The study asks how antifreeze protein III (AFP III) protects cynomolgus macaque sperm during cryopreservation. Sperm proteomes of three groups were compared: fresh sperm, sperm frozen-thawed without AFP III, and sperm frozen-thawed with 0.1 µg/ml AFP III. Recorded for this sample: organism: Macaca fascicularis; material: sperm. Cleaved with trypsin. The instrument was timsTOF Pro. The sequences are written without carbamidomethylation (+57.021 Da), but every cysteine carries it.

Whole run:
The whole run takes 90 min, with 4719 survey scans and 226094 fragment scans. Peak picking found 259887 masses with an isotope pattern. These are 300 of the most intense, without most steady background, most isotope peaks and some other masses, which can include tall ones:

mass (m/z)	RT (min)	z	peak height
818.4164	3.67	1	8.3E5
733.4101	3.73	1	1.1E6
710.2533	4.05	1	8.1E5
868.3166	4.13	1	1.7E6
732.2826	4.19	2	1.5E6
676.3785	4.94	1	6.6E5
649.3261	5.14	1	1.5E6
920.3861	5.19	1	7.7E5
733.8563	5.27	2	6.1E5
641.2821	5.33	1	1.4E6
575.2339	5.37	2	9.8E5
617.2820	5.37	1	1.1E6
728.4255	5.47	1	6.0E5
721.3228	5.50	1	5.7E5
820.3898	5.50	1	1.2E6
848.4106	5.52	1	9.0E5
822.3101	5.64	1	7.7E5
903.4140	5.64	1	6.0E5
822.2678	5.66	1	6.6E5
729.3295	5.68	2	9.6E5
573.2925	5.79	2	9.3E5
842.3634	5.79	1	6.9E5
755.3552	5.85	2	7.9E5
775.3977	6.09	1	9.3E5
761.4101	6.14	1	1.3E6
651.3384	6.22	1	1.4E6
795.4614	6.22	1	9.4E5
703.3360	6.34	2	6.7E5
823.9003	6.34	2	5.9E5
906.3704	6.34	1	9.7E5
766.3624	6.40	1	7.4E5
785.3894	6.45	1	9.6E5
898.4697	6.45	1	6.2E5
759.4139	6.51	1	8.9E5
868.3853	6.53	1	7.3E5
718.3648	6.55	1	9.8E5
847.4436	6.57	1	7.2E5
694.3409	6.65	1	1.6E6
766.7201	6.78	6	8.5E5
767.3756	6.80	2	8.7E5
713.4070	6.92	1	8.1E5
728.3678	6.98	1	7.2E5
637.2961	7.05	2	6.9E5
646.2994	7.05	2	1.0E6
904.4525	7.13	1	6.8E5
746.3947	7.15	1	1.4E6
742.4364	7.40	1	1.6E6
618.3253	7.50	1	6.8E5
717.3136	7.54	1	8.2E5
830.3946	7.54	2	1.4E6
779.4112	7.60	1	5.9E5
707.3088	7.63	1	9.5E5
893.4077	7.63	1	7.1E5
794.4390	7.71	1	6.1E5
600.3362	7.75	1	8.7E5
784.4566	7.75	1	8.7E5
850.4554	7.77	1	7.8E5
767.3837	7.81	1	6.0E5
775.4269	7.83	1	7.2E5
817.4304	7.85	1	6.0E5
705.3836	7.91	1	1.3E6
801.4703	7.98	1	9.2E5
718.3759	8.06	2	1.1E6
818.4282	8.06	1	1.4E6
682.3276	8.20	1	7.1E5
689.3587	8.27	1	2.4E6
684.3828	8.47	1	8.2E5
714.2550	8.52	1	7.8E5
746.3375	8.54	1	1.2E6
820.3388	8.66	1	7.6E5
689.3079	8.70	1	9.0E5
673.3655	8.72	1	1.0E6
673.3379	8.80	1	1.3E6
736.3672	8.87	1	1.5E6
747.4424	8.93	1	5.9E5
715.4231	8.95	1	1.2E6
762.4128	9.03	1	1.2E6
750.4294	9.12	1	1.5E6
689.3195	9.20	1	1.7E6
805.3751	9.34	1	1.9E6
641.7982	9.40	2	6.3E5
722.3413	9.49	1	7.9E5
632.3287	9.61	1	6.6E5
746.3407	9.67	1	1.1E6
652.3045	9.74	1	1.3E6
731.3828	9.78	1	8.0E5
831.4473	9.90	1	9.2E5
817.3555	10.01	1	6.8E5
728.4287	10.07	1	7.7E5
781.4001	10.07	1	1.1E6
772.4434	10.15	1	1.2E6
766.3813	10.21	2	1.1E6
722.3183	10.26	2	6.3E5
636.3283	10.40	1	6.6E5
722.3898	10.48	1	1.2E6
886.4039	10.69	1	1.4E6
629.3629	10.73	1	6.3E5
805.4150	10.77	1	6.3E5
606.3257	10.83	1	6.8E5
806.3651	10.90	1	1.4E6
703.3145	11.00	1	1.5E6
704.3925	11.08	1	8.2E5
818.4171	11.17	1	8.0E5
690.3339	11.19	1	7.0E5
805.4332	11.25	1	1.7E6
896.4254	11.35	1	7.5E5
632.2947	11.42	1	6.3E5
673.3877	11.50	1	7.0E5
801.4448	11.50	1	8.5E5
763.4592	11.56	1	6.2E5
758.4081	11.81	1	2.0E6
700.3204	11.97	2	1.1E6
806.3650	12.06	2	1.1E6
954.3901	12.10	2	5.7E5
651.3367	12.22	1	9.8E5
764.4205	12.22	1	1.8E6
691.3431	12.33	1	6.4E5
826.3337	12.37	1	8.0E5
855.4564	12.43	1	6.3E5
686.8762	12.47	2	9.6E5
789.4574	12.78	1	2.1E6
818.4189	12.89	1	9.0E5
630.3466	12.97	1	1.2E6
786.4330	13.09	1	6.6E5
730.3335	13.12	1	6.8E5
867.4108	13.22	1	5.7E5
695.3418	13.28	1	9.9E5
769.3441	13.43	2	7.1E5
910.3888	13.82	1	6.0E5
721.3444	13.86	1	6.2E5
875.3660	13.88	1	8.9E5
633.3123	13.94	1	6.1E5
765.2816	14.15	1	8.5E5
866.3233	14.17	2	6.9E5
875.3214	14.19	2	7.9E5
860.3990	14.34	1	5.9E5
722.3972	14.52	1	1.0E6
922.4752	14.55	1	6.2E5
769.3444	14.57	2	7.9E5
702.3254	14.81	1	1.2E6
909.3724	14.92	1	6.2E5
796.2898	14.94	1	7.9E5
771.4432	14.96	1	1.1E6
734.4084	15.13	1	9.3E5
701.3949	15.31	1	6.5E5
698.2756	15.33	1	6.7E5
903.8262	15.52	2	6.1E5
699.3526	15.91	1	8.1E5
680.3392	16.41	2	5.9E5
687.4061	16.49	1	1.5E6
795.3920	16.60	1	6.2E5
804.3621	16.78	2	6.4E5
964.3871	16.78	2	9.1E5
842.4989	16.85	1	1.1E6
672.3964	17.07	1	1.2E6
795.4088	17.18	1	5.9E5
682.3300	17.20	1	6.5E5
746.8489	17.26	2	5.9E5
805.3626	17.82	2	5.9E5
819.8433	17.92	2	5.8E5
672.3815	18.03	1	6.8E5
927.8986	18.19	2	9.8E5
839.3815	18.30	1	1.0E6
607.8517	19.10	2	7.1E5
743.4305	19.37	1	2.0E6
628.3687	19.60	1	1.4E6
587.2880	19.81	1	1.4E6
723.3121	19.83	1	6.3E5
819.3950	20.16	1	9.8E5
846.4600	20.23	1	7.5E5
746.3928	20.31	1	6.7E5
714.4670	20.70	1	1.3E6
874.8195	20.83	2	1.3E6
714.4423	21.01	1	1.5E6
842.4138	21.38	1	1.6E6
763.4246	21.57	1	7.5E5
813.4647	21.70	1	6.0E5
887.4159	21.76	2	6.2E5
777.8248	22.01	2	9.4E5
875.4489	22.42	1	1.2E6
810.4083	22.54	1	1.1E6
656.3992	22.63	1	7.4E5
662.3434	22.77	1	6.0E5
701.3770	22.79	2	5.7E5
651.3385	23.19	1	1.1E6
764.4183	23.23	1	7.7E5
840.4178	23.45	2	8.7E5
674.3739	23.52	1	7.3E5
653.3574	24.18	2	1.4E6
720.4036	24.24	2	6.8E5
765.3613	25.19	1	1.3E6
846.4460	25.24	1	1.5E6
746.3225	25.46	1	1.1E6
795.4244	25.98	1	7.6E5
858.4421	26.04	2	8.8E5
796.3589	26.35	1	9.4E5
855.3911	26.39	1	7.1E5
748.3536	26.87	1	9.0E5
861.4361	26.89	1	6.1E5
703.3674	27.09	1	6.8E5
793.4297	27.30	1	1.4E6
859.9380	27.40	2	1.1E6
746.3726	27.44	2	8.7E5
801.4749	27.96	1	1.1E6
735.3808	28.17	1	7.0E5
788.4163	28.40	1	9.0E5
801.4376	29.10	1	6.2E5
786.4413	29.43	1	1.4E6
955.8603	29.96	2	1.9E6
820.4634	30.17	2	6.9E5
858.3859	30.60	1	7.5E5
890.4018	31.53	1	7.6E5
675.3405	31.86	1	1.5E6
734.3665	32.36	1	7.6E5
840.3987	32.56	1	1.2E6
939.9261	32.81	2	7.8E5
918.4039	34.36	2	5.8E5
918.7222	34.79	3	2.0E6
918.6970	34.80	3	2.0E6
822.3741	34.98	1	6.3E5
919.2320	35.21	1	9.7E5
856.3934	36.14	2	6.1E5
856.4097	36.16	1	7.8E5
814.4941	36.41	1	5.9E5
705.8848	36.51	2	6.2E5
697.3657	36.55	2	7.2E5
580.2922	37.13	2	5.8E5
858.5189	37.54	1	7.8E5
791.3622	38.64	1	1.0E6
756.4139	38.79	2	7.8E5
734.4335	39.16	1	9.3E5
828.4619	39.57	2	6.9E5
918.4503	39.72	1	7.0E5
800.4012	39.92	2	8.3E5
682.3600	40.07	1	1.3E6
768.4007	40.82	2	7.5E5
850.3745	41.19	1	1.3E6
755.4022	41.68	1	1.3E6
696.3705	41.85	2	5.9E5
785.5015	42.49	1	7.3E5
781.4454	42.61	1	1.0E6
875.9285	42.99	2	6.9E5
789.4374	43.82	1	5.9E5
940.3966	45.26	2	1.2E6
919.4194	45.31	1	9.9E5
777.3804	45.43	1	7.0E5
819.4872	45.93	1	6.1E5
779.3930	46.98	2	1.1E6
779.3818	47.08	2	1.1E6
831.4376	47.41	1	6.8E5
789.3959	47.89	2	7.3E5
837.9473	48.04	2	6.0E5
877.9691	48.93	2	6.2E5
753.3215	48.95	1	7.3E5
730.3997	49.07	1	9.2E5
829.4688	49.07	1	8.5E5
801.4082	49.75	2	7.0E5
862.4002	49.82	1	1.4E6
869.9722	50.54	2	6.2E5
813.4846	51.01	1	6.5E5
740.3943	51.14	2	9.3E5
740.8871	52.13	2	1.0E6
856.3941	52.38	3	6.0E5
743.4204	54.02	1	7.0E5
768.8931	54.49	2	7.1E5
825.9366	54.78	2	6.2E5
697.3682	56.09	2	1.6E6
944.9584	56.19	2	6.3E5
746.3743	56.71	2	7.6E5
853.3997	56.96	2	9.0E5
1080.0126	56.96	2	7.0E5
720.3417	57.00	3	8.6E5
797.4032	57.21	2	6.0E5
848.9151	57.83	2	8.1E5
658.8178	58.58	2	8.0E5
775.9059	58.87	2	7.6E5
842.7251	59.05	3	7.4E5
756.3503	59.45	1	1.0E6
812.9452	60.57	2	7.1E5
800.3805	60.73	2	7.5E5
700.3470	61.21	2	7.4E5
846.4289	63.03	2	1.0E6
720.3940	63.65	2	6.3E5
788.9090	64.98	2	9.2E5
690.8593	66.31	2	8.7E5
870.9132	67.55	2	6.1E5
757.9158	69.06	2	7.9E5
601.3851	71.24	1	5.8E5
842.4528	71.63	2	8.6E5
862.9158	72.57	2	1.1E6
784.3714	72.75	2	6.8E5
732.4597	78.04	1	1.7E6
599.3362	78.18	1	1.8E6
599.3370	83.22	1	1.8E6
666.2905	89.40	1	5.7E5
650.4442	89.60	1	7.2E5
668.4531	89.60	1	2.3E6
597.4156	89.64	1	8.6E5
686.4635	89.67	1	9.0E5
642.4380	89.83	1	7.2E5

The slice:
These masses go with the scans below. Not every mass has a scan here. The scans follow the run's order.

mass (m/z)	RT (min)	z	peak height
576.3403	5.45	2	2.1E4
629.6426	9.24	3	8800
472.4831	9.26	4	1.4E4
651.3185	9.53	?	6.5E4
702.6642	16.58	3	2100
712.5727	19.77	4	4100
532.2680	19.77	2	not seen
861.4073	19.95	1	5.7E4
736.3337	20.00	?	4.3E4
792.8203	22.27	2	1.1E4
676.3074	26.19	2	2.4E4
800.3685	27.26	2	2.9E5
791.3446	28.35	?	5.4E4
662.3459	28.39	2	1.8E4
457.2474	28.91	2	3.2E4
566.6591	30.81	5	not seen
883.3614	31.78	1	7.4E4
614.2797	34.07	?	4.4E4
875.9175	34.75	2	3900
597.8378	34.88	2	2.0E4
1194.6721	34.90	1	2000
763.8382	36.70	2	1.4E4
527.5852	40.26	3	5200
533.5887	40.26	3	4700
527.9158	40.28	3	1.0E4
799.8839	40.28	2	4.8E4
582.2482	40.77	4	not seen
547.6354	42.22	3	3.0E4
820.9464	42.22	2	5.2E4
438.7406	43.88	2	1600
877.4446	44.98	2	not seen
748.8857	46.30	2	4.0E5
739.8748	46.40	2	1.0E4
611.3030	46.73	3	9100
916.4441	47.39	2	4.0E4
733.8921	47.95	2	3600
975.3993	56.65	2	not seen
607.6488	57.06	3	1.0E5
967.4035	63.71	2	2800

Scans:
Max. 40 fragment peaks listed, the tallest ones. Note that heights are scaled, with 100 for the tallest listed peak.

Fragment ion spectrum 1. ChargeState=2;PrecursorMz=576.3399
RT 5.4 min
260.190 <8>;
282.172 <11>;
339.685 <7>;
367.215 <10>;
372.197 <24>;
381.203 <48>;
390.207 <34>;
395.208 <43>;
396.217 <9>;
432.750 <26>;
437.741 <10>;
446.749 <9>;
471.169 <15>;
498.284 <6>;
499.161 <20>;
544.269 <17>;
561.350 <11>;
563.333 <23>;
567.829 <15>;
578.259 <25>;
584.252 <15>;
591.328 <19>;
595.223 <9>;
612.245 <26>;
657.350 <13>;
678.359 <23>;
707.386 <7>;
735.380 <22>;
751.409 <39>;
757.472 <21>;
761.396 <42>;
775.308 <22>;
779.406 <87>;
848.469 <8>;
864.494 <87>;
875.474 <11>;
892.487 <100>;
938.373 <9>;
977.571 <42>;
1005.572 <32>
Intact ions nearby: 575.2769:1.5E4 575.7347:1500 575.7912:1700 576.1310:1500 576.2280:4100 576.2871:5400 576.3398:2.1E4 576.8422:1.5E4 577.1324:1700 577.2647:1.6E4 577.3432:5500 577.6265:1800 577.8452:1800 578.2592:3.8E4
Rank 1: RTHPVSTIIK (confident, 98%)
Assignments: y(2) 260.190; b(6)++ 339.685; a(3) 367.215; b(7)-H2O++ 381.203; b(7)++ 390.207; b(3) 395.208; b(8)-H2O++ 437.741; b(8)++ 446.749; PVSTI internal 498.284; y(5) 561.350; a(5) 563.333; precursor-NH3++ 567.829; b(5) 591.328; b(6) 678.359; a(7) 751.409; y(7) 757.472; b(7)-H2O 761.396; b(7) 779.406; a(8) 864.494; b(8) 892.487; y(9)-H2O 977.571; b(9) 1005.572

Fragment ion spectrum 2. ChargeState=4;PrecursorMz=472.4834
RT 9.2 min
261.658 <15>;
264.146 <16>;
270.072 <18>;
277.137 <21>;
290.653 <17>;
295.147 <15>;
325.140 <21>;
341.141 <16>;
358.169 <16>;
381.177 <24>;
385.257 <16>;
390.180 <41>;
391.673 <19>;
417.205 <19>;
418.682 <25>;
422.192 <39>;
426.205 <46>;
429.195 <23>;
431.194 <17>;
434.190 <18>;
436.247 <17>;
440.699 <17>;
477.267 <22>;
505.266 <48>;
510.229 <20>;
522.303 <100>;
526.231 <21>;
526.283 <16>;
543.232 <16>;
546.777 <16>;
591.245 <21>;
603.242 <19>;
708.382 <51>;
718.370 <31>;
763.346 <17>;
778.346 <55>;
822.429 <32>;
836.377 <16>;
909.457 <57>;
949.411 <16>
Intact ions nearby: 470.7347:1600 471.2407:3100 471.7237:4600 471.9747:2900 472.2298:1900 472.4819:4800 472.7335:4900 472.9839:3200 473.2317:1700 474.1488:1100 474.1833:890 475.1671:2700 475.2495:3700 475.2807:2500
Rank 1: GGRPHGTDTVSNWHRPL (probable, 90%)
Assignments: y(4)++ 261.658; y(3) 385.257; b(9)-H2O++ 431.194; b(5) 505.266; y(4) 522.303; y(9)-NH3++ 546.777; y(5) 708.382; b(8) 778.346; y(6) 822.429; y(7) 909.457

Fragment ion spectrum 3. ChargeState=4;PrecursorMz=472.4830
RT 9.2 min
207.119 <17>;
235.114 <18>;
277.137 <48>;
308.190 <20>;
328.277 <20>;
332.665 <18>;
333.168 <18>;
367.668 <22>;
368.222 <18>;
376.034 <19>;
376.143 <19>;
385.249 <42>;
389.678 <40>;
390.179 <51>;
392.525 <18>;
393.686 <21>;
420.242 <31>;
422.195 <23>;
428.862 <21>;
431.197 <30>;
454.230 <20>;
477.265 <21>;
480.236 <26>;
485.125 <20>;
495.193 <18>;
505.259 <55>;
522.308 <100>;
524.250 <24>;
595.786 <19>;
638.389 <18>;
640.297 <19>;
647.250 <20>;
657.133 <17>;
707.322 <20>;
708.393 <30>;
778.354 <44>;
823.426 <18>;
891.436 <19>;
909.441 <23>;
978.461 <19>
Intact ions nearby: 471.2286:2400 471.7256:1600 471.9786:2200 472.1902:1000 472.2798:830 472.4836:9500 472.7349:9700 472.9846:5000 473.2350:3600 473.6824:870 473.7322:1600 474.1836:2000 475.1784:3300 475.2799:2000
The same precursor as scan 2 and at about the same time. Shared peaks include that scan's b(5), b(8), y(3), y(4), y(5) and y(7).
Rank 1: GGRPHGTDTVSNWHRPL (probable, 90%)
Assignments: y(3)-NH3 368.222; y(3) 385.249; b(8)++ 389.678; b(9)-H2O++ 431.197; a(5) 477.265; b(5) 505.259; y(4) 522.308; b(11)-H2O++ 524.250; y(5) 708.393; b(8) 778.354; y(7)-H2O 891.436; y(7) 909.441; b(10) 978.461

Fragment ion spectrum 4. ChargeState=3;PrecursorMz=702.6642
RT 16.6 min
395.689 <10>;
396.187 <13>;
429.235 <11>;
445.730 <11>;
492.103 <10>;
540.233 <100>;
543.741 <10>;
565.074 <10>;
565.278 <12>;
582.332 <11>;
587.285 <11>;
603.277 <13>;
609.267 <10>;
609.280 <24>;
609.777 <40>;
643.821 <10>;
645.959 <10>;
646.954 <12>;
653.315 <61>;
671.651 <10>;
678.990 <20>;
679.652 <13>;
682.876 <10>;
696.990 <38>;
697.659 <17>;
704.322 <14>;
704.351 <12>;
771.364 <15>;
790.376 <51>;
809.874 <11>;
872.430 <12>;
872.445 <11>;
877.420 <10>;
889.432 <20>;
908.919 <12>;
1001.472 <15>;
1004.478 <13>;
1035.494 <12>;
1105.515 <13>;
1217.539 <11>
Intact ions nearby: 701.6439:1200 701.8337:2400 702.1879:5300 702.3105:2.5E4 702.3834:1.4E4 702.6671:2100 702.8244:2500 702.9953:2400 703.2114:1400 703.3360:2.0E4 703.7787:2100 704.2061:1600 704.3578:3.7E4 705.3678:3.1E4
Rank 1: AVEHGAHGLETDVHLSYDR (confident, 99%)
Assignments: y(6)++ 395.689; y(4) 540.233; b(6) 565.278; y(10)-NH3++ 609.267; b(12)++ 609.280; y(17)+++ 645.959; y(5) 653.315; y(18)+++ 678.990; precursor-NH3+++ 696.990; y(13)++ 771.364; y(6) 790.376; b(9) 872.430; y(7) 889.432; b(17)++ 908.919; b(10) 1001.472; y(8) 1004.478; y(9) 1105.515; b(12) 1217.539

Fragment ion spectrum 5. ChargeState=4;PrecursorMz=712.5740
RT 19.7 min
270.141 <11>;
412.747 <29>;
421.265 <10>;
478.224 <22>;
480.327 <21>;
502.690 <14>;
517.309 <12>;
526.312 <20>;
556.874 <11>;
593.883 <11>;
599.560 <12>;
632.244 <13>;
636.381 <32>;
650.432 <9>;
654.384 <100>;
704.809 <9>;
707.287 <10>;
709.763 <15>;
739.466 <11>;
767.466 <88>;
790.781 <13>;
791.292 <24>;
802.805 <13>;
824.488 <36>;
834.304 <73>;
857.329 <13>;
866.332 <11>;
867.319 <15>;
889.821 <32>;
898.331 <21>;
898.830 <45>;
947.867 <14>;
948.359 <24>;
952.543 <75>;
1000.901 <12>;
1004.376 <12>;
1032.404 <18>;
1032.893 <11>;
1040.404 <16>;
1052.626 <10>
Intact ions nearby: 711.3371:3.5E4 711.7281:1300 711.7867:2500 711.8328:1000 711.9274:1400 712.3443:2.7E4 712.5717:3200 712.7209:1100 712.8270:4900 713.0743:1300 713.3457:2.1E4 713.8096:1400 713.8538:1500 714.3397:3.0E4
Rank 1: IRPISSIGQVQSYM[+15.9949]EHYCNSSTDR at M+3 (likely, 70%); IRPISSIGQVQSYM[+15.9949]EHYCN[+0.9840]SSTDR at M+2 (unlikely, 15%); IRPISSIGQVQ[+0.9840]SYM[+15.9949]EHYCNSSTDR at M+2 (unlikely, 5%)
Assignments (first sequence): b(8)++ 412.747; y(4) 478.224; b(4) 480.327; b(10)-H2O++ 517.309; b(10)++ 526.312; b(6)-H2O 636.381; b(6) 654.384; b(7) 767.466; b(8) 824.488; b(9) 952.543

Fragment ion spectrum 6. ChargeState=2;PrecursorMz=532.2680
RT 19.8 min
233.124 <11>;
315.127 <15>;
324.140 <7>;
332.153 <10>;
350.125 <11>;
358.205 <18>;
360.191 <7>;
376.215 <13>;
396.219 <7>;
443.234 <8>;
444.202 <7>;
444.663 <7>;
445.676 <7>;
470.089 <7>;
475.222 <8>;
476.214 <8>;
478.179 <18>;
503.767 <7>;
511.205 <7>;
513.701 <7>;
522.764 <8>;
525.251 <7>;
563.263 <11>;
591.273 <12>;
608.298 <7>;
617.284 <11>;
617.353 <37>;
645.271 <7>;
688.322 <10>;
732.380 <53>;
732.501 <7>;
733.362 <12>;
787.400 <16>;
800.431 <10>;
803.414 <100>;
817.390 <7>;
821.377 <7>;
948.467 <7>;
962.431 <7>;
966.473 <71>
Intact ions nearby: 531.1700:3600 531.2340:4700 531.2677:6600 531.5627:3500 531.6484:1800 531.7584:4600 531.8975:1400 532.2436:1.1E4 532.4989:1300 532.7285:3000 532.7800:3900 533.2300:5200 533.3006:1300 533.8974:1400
Rank 1: PYADQLQTK (confident, 99%)
Assignments: a(2) 233.124; ADQ internal 315.127; b(3) 332.153; y(3)-H2O 358.205; y(3) 376.215; y(5) 617.353; b(6) 688.322; y(6) 732.380; y(7) 803.414; y(8)-H2O 948.467; y(8) 966.473

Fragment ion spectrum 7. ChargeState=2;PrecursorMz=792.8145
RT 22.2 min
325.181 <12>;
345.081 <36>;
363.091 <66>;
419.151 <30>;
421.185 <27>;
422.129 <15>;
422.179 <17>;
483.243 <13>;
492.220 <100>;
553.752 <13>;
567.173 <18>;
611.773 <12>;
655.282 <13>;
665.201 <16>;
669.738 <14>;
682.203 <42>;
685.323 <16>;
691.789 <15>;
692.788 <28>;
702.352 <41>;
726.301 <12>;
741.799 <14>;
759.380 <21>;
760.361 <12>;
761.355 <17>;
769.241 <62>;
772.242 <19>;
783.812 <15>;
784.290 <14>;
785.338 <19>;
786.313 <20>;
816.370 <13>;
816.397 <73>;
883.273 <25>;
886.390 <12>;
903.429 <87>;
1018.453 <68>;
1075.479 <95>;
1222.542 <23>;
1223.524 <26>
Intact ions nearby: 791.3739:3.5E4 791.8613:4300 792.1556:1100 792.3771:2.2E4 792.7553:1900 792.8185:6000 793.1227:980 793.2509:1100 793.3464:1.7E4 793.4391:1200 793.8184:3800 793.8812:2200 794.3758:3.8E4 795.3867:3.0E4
Rank 1: DSCFGDSGGPLACNK (confident, 99%)
Assignments: b(3)-H2O 345.081; b(3) 363.091; y(3) 421.185; y(4) 492.220; y(12)++ 611.773; b(6) 682.203; y(6)-NH3 685.323; y(13)++ 691.789; y(6) 702.352; y(14)-H2O++ 726.301; y(7) 759.380; b(7) 769.241; precursor-H2O++ 783.812; y(8) 816.397; b(9) 883.273; y(9)-NH3 886.390; y(9) 903.429; y(10) 1018.453; y(11) 1075.479; y(12) 1222.542

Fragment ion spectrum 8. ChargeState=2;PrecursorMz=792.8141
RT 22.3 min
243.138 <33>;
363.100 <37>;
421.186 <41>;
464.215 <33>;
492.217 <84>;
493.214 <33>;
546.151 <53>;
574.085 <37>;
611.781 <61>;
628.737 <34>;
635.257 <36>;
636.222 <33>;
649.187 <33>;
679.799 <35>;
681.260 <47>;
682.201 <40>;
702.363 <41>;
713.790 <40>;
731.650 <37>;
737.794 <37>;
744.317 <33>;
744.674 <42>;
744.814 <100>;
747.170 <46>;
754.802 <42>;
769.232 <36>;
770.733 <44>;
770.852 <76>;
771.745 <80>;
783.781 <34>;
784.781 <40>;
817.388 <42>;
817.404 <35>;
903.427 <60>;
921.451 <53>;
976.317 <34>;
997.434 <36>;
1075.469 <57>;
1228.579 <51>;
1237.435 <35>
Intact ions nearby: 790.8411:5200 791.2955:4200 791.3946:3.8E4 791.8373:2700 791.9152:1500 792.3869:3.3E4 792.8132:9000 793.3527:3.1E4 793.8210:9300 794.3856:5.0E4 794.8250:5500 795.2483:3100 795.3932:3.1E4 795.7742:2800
The same precursor as scan 7 and at about the same time. Recurring here: scan 7's b(6), b(7), y(3), y(4), y(6), y(9), y(11) and y(12)++.
Rank 1: DSCFGDSGGPLACNK (confident, 99%)
Assignments: b(3) 363.100; y(3) 421.186; y(4) 492.217; y(12)++ 611.781; b(6) 682.201; y(6) 702.363; b(7) 769.232; y(9) 903.427; y(11) 1075.469

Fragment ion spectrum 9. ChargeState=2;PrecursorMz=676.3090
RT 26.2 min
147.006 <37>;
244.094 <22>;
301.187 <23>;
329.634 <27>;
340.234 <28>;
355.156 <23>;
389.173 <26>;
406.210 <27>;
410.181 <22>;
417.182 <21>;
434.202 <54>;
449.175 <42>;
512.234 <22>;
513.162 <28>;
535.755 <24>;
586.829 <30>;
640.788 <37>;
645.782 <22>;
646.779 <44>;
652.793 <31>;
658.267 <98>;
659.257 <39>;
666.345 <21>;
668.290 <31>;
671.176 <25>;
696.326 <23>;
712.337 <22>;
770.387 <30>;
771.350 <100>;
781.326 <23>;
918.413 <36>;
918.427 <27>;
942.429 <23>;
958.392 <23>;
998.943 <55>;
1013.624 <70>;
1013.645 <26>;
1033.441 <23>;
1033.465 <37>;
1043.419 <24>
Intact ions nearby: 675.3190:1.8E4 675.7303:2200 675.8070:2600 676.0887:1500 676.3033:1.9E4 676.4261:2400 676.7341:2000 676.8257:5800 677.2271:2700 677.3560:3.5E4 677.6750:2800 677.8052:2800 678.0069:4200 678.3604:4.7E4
Rank 1: ATFNFLCHEGR (possible, 50%)
Assignments: y(5)++ 329.634; b(4)-NH3 417.182; b(4) 434.202; y(10)++ 640.788; y(5) 658.267; y(6) 771.350; y(7) 918.427

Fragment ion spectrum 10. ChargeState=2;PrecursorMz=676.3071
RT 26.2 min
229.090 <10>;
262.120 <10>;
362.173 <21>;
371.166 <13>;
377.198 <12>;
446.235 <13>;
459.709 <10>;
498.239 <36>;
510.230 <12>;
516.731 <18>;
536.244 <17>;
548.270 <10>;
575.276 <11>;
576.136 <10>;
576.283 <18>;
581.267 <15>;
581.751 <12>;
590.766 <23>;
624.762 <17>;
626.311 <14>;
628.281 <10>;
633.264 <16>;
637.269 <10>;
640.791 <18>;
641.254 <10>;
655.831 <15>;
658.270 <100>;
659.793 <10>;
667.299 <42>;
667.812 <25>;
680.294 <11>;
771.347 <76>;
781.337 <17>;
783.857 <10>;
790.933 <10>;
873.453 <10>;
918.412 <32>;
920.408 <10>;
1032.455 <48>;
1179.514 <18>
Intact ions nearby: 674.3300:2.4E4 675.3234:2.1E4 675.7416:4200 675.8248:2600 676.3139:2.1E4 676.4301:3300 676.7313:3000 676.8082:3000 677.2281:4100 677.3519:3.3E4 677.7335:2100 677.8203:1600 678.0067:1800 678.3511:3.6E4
Rank 1: ATFNFLCHEGR (confident, 99%)
Assignments: y(7)++ 459.709; y(4) 498.239; TFNF internal 510.230; y(8)++ 516.731; b(5) 581.267; y(9)-NH3++ 581.751; y(10)++ 640.791; y(5) 658.270; precursor-H2O++ 667.299; y(6) 771.347; y(7) 918.412; y(8) 1032.455; y(9) 1179.514

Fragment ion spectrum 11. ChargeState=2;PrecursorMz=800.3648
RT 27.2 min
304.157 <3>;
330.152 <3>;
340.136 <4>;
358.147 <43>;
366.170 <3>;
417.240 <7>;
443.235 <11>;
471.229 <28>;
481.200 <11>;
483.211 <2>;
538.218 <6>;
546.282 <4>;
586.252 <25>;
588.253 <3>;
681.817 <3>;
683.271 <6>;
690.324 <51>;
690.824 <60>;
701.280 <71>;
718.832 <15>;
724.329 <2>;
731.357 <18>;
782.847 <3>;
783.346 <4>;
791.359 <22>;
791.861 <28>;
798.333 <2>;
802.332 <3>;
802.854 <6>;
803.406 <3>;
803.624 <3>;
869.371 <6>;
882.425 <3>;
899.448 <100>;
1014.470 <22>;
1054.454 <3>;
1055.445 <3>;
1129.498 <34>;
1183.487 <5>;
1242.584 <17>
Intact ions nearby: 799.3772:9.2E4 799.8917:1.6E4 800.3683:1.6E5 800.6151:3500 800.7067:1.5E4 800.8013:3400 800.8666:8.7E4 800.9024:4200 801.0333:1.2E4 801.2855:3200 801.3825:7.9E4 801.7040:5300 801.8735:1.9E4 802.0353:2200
Rank 1: YGHLDDPAGQEIER (confident, 99%)
Assignments: y(2) 304.157; a(3) 330.152; b(3)-H2O 340.136; b(3) 358.147; HLD internal 366.170; y(3) 417.240; a(4) 443.235; b(4) 471.229; HLDD internal 481.200; PAGQE internal 483.211; y(4) 546.282; b(5) 586.252; b(6)-H2O 683.271; y(12)++ 690.324; y(12)++ 13C 690.824; b(6) 701.280; y(13)++ 718.832; y(6) 731.357; precursor-H2O++ 791.359; precursor-H2O++ 13C 791.861; b(7) 798.333; b(8) 869.371; y(8)-NH3 882.425; y(8) 899.448; y(9) 1014.470; b(10) 1054.454; y(10) 1129.498; b(11) 1183.487; y(11) 1242.584

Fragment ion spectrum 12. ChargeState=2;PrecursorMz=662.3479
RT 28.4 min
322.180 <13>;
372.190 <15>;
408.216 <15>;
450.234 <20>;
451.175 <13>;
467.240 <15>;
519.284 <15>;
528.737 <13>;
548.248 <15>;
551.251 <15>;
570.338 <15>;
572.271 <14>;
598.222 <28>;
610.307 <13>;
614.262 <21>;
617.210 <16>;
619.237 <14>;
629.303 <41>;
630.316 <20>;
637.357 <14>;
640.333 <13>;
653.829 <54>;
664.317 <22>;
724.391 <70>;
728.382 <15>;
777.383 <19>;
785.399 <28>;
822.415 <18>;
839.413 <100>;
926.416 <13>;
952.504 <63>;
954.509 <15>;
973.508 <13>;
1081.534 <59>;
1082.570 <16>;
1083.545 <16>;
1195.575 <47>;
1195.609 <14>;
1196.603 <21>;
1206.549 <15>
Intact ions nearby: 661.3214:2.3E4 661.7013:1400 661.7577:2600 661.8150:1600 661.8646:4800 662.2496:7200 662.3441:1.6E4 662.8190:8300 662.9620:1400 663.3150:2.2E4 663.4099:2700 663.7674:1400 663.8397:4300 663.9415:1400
Rank 1: KNEIDSTLTFR (probable, 90%)
Assignments: y(2) 322.180; b(3) 372.190; y(4)-NH3 519.284; y(5) 637.357; precursor-NH3++ 653.829; y(6) 724.391; y(7)-NH3 822.415; y(7) 839.413; y(8) 952.504; y(9) 1081.534; y(10) 1195.609

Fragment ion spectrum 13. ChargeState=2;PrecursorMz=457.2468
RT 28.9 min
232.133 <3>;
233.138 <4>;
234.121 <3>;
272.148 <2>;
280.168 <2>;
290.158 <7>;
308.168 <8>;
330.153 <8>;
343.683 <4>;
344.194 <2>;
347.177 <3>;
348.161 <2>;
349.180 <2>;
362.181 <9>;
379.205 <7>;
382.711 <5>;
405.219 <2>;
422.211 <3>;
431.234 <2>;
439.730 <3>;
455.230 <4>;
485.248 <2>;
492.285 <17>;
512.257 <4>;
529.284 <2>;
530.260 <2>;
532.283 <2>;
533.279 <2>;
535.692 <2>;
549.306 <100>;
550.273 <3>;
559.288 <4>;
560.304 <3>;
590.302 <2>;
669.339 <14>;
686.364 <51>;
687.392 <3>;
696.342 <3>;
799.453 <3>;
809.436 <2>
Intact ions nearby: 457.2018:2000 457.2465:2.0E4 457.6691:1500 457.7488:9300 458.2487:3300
Rank 1: NLHGLFGR (confident, 99%)
Assignments: y(2) 232.133; LHG internal 308.168; y(6)++ 343.683; b(3)-H2O 347.177; b(3)-NH3 348.161; y(3)-NH3 362.181; y(3) 379.205; b(4) 422.211; y(4) 492.285; y(5)-NH3 532.283; y(5) 549.306; y(6)-NH3 669.339; y(6) 686.364; y(7) 799.453

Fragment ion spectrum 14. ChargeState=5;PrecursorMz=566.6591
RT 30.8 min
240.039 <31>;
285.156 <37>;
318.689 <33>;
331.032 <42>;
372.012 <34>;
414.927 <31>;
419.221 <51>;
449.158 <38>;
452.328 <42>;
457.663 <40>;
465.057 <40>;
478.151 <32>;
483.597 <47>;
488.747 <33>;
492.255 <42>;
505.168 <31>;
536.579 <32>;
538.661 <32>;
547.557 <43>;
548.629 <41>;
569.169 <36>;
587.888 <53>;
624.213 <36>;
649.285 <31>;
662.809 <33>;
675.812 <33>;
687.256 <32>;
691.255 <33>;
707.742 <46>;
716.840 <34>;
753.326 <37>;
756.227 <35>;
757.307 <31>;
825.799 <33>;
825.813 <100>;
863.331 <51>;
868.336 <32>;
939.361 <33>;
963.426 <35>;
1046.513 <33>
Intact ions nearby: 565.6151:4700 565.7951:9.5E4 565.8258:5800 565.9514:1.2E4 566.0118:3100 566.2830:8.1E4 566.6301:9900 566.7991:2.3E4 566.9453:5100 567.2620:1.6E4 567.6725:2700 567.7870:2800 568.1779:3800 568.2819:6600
Rank 1: no peptide assigned

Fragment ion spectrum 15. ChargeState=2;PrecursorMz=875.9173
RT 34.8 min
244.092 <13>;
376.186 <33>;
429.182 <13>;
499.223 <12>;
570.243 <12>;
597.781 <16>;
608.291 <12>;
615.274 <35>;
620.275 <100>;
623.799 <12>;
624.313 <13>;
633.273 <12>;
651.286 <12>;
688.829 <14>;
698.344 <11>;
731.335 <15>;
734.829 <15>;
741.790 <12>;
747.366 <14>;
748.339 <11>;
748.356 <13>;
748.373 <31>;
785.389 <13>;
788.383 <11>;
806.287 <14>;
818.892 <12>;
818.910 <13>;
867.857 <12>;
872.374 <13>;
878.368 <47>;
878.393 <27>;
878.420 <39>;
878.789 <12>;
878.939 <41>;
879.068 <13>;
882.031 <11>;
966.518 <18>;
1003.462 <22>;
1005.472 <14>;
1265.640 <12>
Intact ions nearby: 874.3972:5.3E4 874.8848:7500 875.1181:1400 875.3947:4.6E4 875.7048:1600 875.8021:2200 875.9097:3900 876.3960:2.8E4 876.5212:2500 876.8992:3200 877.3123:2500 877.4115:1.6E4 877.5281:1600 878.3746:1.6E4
Rank 1: DFLEQLQEKPCSTR (probable, 90%)
Assignments: b(3) 376.186; b(5)-H2O 615.274; y(5) 620.275; y(10)++ 623.799; b(5) 633.273; y(6)-NH3 731.335; y(6) 748.373; b(8) 1003.462; y(8) 1005.472

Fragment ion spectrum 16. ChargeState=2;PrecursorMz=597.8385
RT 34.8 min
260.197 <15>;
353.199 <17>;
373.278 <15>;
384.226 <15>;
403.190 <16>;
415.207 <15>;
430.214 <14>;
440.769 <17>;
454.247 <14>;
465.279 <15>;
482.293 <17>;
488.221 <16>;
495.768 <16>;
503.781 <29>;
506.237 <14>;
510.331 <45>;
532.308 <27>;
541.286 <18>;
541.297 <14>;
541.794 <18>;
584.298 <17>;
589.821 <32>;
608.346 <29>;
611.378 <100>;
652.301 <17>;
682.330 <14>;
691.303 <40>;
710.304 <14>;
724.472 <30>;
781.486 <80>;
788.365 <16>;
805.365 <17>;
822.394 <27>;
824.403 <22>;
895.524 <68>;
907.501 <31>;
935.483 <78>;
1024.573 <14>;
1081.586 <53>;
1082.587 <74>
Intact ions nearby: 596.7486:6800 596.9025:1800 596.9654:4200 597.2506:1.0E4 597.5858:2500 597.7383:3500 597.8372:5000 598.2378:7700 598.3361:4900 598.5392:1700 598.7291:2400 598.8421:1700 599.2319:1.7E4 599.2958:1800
Rank 1: LGENGITHLIK (confident, 99%)
Assignments: y(2) 260.197; y(3) 373.278; b(8)-NH3++ 403.190; ITHL internal 465.279; y(9)-H2O++ 503.781; y(4) 510.331; y(10)++ 541.297; y(10)++ 13C 541.794; b(6) 584.298; y(5) 611.378; y(6) 724.472; y(7) 781.486; b(8)-NH3 805.365; b(8) 822.394; y(8) 895.524; b(9) 935.483; y(9) 1024.573; y(10) 1081.586

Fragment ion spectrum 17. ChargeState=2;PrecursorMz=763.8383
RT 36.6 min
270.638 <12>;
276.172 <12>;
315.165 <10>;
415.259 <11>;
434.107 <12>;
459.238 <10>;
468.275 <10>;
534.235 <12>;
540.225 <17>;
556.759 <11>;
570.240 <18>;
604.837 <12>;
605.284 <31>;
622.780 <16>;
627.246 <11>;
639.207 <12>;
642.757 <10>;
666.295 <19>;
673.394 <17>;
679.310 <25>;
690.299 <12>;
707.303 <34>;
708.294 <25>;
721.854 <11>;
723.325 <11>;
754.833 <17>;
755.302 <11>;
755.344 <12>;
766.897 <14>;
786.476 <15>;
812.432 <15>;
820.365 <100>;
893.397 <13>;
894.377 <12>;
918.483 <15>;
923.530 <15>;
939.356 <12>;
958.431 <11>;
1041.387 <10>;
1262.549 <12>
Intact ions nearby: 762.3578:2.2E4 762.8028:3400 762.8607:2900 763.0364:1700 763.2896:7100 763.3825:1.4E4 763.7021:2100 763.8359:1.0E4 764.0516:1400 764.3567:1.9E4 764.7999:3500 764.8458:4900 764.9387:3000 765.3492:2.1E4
Rank 1: GPESAGAHPGPACYR (likely, 70%)
Assignments: b(7) 570.240; y(5) 666.295; a(8) 679.310; b(8) 707.303; y(6) 723.325; precursor-H2O++ 754.833; y(7) 820.365; b(11) 958.431

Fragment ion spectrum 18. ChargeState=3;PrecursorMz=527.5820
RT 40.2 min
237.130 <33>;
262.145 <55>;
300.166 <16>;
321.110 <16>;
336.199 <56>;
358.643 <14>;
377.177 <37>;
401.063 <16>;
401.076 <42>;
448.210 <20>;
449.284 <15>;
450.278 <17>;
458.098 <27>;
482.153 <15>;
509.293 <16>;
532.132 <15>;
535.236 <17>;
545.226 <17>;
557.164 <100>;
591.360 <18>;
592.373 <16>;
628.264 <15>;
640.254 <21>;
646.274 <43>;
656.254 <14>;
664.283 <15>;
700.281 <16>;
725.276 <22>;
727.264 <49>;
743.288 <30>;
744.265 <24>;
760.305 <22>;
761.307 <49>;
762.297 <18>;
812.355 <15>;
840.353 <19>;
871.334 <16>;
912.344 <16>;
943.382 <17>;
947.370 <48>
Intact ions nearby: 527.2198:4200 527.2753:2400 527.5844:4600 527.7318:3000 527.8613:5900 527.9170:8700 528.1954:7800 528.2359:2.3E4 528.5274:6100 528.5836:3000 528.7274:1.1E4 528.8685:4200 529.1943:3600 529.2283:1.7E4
Rank 1: VHVLWWNE[-18.0106]SADSR (unlikely, 35%)
Assignments: b(2) 237.130; y(2) 262.145; b(3) 336.199; y(3) 377.177; y(4) 448.210; b(4) 449.284; y(5) 535.236; y(6)-H2O 628.264; y(6) 646.274; y(7)-NH3 743.288; y(7) 760.305

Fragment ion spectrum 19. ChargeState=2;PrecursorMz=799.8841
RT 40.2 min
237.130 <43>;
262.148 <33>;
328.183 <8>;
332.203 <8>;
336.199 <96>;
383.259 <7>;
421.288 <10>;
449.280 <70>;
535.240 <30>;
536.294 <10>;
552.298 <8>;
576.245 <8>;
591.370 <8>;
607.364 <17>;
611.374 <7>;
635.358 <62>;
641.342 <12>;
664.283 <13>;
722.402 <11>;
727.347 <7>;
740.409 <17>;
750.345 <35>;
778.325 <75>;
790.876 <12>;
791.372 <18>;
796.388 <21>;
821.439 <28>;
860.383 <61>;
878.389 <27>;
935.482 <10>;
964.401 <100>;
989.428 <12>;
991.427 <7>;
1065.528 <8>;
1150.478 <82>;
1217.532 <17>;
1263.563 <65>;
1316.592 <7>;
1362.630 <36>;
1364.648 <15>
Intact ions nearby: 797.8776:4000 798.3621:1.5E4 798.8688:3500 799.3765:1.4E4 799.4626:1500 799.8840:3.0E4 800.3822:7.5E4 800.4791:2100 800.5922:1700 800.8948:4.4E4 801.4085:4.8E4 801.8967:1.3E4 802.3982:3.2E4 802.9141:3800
Rank 1: VHVLWWNESADSR (confident, 99%)
Assignments: b(2) 237.130; y(2) 262.148; b(3) 336.199; a(4) 421.288; b(4) 449.280; y(5) 535.240; HVLW internal 536.294; a(5) 607.364; b(5) 635.358; y(6) 664.283; y(12)++ 750.345; y(7) 778.325; precursor-H2O++ 790.876; precursor-NH3++ 791.372; b(6) 821.439; b(7) 935.482; y(8) 964.401; y(9) 1150.478; y(10) 1263.563; y(11) 1362.630

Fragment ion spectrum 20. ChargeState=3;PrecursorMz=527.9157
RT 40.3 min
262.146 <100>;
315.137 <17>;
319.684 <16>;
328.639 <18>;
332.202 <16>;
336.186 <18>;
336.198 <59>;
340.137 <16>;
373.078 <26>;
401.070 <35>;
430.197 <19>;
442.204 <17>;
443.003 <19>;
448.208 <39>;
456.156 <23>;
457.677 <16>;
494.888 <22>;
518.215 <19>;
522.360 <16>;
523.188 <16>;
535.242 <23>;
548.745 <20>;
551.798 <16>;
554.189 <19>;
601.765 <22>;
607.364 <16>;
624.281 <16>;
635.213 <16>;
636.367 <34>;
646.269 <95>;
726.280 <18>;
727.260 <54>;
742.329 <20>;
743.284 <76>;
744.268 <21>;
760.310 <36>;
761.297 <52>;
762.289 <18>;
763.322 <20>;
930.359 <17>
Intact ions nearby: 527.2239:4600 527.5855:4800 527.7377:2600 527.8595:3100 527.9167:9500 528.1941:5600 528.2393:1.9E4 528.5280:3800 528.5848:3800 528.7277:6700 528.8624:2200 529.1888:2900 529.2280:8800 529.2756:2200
Rank 1: VHVLWWN[-17.0265]ESADSR (possible, 40%)
Assignments: y(2) 262.146; b(3) 336.198; y(4)-H2O 430.197; y(4) 448.208; y(12)+++ 494.888; y(5)-NH3 518.215; y(5) 535.242; y(6)-H2O 646.269; y(7)-H2O 743.284; y(7)-NH3 744.268; y(7) 761.297; y(8)-NH3 930.359

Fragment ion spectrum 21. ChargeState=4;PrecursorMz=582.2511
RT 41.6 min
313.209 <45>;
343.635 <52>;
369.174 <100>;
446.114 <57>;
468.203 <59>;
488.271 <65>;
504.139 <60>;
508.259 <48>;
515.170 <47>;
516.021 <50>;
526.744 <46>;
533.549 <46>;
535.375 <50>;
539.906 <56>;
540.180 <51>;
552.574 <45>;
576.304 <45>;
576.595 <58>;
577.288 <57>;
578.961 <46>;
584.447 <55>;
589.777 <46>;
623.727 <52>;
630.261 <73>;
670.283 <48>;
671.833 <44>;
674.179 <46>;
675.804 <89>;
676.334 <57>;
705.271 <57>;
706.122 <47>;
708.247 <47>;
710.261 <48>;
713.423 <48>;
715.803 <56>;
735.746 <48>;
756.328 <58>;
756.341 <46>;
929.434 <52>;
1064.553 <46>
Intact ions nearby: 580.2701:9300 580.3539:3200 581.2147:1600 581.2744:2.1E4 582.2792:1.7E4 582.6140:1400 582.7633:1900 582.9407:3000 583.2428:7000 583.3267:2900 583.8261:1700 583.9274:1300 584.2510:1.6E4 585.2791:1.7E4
Rank 1: no reliable match

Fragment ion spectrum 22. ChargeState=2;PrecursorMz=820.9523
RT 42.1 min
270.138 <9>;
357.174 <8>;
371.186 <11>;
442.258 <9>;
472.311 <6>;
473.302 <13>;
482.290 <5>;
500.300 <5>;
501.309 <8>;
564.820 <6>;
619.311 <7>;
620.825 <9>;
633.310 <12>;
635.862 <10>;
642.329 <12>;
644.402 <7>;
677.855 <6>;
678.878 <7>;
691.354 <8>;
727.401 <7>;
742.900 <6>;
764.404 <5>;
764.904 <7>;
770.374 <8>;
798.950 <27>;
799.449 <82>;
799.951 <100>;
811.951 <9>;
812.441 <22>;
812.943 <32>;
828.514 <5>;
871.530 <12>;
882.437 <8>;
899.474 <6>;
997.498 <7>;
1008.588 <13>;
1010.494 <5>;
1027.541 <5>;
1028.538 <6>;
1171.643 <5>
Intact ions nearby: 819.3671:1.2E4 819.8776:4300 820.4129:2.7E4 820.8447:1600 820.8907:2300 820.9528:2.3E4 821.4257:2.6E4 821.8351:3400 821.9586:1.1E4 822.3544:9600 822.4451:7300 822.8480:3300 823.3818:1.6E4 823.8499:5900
Rank 1: IGAEVYHNLK[+43.0058]NVIK (probable, 90%)
Assignments: GAEV internal 357.174; b(4) 371.186; y(4) 473.302; b(11)-NH3++ 633.310; y(10)++ 635.862; y(5) 644.402; b(12)++ 691.354; y(13)++ 764.404; y(13)++ 13C 764.904; b(7) 770.374; precursor-H2O++ 811.951; precursor-NH3++ 812.441; precursor-NH3++ 13C 812.943; y(7) 871.530; b(9) 997.498; y(8) 1008.588; y(9) 1171.643

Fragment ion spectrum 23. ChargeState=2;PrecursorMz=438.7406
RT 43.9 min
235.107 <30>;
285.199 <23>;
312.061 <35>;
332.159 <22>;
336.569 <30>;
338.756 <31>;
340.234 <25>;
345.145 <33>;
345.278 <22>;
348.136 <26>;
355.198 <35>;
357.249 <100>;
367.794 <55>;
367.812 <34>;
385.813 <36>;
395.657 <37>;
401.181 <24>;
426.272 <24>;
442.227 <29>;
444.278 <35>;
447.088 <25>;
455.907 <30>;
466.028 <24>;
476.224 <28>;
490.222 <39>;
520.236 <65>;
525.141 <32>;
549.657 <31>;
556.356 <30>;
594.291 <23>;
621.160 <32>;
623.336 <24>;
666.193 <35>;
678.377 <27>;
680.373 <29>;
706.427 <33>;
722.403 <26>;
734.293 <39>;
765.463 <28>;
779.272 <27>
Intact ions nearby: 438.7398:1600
Rank 1: PTSFSPLK (unlikely, 30%)
Assignments: y(3) 357.249; y(4)-H2O 426.272; y(4) 444.278; b(5) 520.236; y(6) 678.377

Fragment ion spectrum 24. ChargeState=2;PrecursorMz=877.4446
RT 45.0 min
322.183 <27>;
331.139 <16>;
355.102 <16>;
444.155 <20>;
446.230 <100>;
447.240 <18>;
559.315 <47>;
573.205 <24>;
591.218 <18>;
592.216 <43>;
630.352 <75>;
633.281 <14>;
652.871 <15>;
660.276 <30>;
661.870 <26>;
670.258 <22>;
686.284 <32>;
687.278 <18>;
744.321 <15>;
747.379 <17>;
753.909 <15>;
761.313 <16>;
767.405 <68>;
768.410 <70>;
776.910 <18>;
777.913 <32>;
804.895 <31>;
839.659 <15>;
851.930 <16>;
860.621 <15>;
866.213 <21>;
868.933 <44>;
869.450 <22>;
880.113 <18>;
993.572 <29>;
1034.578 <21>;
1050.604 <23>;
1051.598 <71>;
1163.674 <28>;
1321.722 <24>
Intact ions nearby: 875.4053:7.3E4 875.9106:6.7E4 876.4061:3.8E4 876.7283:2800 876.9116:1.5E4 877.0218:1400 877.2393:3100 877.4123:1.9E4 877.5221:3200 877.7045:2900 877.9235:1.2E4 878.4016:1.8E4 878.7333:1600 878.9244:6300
Rank 1: SNACGTIGLIHAIANNK (confident, 99%)
Assignments: IHA internal 322.183; y(4) 446.230; y(5) 559.315; b(6)-H2O 573.205; b(6) 591.218; y(6) 630.352; y(13)-NH3++ 652.871; b(7)-H2O 686.284; b(7)-NH3 687.278; b(15)++ 747.379; b(8) 761.313; y(7) 767.405; y(15)-NH3++ 768.410; y(15)++ 776.910; precursor-NH3++ 868.933; y(9) 993.572; y(10) 1050.604; y(11) 1163.674; y(13) 1321.722

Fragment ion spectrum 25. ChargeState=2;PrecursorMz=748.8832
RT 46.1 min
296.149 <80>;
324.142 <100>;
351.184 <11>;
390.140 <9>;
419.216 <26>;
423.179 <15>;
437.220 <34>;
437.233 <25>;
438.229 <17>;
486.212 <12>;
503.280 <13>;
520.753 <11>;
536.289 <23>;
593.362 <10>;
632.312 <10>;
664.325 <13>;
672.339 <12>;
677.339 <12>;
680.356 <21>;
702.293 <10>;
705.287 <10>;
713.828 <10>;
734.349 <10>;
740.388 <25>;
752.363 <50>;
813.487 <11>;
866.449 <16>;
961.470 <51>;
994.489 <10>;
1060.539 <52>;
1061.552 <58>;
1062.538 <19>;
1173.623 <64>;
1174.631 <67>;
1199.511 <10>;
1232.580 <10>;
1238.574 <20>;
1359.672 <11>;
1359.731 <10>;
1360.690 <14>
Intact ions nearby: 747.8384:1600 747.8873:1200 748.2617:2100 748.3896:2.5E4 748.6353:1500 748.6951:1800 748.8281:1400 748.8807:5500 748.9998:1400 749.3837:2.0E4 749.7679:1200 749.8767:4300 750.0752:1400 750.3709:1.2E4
Rank 1: HWLVTDIEGADLK (confident, 99%)
Assignments: a(2) 296.149; b(2) 324.142; b(3)-H2O 419.216; b(3) 437.220; y(5) 503.280; b(4) 536.289; y(6) 632.312; y(12)++ 680.356; b(6)-H2O 734.349; b(6) 752.363; y(9) 961.470; b(8) 994.489; y(10) 1060.539; y(11) 1173.623; y(11) 13C 1174.631

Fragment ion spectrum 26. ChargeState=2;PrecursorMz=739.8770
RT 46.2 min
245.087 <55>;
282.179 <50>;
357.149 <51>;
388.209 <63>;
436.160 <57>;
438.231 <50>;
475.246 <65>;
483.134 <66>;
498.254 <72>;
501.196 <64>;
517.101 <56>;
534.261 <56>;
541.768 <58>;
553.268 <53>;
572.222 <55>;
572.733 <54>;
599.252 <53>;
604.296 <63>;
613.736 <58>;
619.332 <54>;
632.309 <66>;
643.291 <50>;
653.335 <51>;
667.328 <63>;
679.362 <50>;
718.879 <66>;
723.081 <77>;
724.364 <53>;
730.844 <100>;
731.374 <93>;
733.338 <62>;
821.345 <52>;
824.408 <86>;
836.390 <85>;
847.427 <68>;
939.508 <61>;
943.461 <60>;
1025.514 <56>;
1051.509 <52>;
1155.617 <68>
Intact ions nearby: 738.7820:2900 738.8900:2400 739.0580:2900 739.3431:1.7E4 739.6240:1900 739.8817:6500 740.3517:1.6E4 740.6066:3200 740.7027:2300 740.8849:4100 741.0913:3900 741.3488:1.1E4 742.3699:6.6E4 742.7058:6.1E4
Rank 1: unassigned

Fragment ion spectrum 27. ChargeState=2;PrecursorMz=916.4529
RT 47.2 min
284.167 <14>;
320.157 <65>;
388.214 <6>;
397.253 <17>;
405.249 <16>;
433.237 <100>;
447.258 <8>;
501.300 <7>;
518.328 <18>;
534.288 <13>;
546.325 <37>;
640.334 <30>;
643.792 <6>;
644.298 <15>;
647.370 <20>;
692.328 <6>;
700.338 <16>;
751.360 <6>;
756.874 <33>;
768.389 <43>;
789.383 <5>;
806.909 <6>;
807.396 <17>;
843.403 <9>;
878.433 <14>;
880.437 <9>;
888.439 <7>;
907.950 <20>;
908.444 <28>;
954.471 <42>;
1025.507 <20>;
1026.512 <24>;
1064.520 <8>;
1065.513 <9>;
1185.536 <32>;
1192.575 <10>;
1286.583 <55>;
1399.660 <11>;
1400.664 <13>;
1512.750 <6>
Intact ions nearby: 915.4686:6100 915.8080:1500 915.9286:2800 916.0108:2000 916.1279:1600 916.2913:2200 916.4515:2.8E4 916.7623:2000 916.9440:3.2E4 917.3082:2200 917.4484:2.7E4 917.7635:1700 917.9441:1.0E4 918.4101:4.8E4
Rank 1: GYVLITCAWQNEIHK (confident, 99%)
Assignments: y(2) 284.167; b(3) 320.157; y(3) 397.253; a(4) 405.249; b(4) 433.237; a(5) 518.328; b(5) 546.325; y(5) 640.334; y(10)++ 643.792; b(6) 647.370; y(11)++ 700.338; y(6)-NH3 751.360; y(12)++ 756.874; y(6) 768.389; b(7)-H2O 789.383; b(7) 807.396; b(14)++ 843.403; b(8) 878.433; precursor-NH3++ 907.950; precursor-NH3++ 13C 908.444; y(7) 954.471; y(8) 1025.507; y(8) 13C 1026.512; b(9) 1064.520; y(9) 1185.536; b(10) 1192.575; y(10) 1286.583; y(11) 1399.660; y(11) 13C 1400.664; y(12) 1512.750

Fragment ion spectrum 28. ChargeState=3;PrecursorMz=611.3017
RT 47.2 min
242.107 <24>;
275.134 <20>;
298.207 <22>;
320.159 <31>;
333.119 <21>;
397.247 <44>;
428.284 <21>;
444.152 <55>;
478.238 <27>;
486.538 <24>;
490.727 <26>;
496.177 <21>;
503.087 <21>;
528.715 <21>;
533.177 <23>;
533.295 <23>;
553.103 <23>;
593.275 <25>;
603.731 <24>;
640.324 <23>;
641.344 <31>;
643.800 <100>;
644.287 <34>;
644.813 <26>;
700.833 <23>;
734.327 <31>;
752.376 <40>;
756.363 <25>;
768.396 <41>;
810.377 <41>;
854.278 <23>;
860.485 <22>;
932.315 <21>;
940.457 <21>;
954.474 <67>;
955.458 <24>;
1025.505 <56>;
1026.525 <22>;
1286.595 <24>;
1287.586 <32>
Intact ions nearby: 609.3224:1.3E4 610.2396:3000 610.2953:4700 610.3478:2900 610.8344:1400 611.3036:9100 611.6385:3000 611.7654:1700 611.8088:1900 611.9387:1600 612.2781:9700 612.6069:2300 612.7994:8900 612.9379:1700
Same neutral mass as scan 27, in a different charge state and at about the same time. Recurring here: scan 27's b(3), y(6), y(7), y(8), y(10) and y(10)++.
Rank 1: GYVLITCAWQNEIHK (probable, 90%)
Assignments: b(3) 320.159; TCA internal 333.119; y(9)++ 593.275; y(10)++ 643.800; y(6) 768.396; y(7) 954.474; y(8) 1025.505; y(10) 1286.595

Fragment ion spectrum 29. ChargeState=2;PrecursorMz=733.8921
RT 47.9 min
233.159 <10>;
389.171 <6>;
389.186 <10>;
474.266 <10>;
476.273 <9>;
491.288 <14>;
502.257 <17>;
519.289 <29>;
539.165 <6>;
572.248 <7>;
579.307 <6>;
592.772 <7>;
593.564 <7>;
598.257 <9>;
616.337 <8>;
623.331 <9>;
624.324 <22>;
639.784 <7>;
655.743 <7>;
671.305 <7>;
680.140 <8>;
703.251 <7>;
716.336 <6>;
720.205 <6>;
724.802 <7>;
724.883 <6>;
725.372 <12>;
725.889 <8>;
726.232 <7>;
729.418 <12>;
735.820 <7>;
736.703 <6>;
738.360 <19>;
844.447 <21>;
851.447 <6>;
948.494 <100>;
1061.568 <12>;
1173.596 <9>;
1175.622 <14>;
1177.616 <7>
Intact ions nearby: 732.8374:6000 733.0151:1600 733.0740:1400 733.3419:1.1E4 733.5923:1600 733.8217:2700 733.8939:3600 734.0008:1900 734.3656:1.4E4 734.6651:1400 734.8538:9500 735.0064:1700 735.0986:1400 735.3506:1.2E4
Rank 1: KYNLPIDELSFK (confident, 99%)
Assignments: b(3)-NH3 389.186; y(4)-H2O 476.273; a(4) 491.288; b(4)-NH3 502.257; b(4) 519.289; y(10)-H2O++ 579.307; b(5) 616.337; y(5) 623.331; precursor-H2O++ 724.883; precursor-NH3++ 725.372; b(6) 729.418; y(6) 738.360; b(7) 844.447; y(7) 851.447; y(8) 948.494; y(9) 1061.568; b(10) 1173.596; y(10) 1175.622

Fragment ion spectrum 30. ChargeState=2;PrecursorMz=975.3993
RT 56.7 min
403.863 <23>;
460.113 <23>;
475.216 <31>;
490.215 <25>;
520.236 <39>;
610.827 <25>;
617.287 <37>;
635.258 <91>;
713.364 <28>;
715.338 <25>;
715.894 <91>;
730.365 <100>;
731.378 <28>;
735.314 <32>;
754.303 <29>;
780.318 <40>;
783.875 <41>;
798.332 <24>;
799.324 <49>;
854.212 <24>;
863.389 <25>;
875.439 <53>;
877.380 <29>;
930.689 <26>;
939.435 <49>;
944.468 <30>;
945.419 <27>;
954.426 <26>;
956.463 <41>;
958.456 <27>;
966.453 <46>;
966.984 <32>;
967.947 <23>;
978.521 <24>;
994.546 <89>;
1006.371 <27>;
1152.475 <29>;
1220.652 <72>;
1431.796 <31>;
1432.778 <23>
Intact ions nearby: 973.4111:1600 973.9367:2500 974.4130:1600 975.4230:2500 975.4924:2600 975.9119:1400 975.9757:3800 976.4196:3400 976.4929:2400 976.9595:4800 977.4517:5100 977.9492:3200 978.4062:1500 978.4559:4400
Rank 1: no reliable match

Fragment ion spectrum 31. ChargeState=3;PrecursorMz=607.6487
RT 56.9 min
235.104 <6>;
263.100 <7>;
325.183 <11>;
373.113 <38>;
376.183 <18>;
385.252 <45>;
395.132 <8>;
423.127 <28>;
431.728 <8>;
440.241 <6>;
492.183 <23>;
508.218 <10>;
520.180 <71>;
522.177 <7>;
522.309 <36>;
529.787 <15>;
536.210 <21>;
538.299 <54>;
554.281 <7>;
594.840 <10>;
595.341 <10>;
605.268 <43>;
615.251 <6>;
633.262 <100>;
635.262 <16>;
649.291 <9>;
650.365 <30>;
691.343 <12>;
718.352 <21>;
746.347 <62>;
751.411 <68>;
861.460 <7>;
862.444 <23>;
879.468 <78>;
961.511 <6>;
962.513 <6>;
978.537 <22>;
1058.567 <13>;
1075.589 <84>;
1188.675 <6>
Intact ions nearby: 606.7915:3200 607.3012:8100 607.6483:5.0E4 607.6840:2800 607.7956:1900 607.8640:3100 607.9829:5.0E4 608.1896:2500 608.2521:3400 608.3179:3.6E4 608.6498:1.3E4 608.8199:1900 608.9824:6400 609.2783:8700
Rank 1: ELDRSNQVEYDLIVK (unlikely, 30%)
Assignments: y(7)-NH3++ 431.728; y(7)++ 440.241; y(7)-H2O 861.460; y(7)-NH3 862.444; y(7) 879.468; y(8)-NH3 961.511; y(8)-NH3 13C 962.513; y(8) 978.537

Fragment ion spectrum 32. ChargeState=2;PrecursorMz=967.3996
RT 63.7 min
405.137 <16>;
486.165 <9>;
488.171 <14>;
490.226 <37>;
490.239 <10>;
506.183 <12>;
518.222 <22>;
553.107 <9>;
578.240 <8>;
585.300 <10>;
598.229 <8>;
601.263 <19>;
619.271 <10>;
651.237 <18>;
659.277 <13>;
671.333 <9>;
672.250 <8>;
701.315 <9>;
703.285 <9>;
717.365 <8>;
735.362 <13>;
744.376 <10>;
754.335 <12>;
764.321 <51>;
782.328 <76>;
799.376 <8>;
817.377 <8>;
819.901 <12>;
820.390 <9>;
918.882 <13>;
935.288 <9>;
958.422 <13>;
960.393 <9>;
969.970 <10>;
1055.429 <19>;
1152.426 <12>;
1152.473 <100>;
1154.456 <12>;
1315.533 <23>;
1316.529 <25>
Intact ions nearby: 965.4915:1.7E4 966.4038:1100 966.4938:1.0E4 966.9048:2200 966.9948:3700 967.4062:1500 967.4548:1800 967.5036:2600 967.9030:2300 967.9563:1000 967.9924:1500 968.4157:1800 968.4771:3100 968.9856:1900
Rank 1: GTDMITYPNECTLCMK (probable, 90%)
Assignments: b(4) 405.137; a(5) 490.226; b(5) 518.222; b(6)-H2O 601.263; b(6) 619.271; a(7) 754.335; b(7)-H2O 764.321; b(7) 782.328; y(8) 1055.429; y(9) 1152.473; y(10) 1315.533; y(10) 13C 1316.529

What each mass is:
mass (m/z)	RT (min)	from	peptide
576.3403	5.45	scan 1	RTHPVSTIIK
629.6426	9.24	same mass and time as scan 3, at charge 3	GGRPHGTDTVSNWHRPL
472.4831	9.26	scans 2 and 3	GGRPHGTDTVSNWHRPL
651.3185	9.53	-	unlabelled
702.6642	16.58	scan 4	AVEHGAHGLETDVHLSYDR
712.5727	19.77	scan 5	IRPISSIGQVQSYM[+15.9949]EHYCNSSTDR at M+3 (uncertain)
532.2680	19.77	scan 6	PYADQLQTK
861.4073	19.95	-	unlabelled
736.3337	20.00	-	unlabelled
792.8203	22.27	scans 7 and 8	DSCFGDSGGPLACNK
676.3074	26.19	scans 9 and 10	ATFNFLCHEGR
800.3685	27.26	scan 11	YGHLDDPAGQEIER
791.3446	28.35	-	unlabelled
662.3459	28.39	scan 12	KNEIDSTLTFR
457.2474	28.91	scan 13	NLHGLFGR
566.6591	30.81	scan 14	unlabelled
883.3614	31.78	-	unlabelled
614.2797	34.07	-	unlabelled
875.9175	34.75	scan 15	DFLEQLQEKPCSTR
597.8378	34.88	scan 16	LGENGITHLIK
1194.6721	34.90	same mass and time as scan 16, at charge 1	LGENGITHLIK
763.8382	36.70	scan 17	GPESAGAHPGPACYR (uncertain)
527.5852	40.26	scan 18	VHVLWWNE[-18.0106]SADSR (only a guess)
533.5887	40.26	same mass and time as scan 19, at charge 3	VHVLWWNESADSR
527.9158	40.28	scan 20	VHVLWWN[-17.0265]ESADSR (only a guess)
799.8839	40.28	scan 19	VHVLWWNESADSR
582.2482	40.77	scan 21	unlabelled
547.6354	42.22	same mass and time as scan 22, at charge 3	IGAEVYHNLK[+43.0058]NVIK
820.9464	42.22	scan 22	IGAEVYHNLK[+43.0058]NVIK
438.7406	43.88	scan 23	PTSFSPLK (only a guess)
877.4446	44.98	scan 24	SNACGTIGLIHAIANNK
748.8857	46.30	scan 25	HWLVTDIEGADLK
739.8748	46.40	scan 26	unlabelled
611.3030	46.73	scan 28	GYVLITCAWQNEIHK
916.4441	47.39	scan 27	GYVLITCAWQNEIHK
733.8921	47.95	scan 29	KYNLPIDELSFK
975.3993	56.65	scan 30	unlabelled
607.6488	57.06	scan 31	ELDRSNQVEYDLIVK (only a guess)
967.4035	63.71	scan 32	GTDMITYPNECTLCMK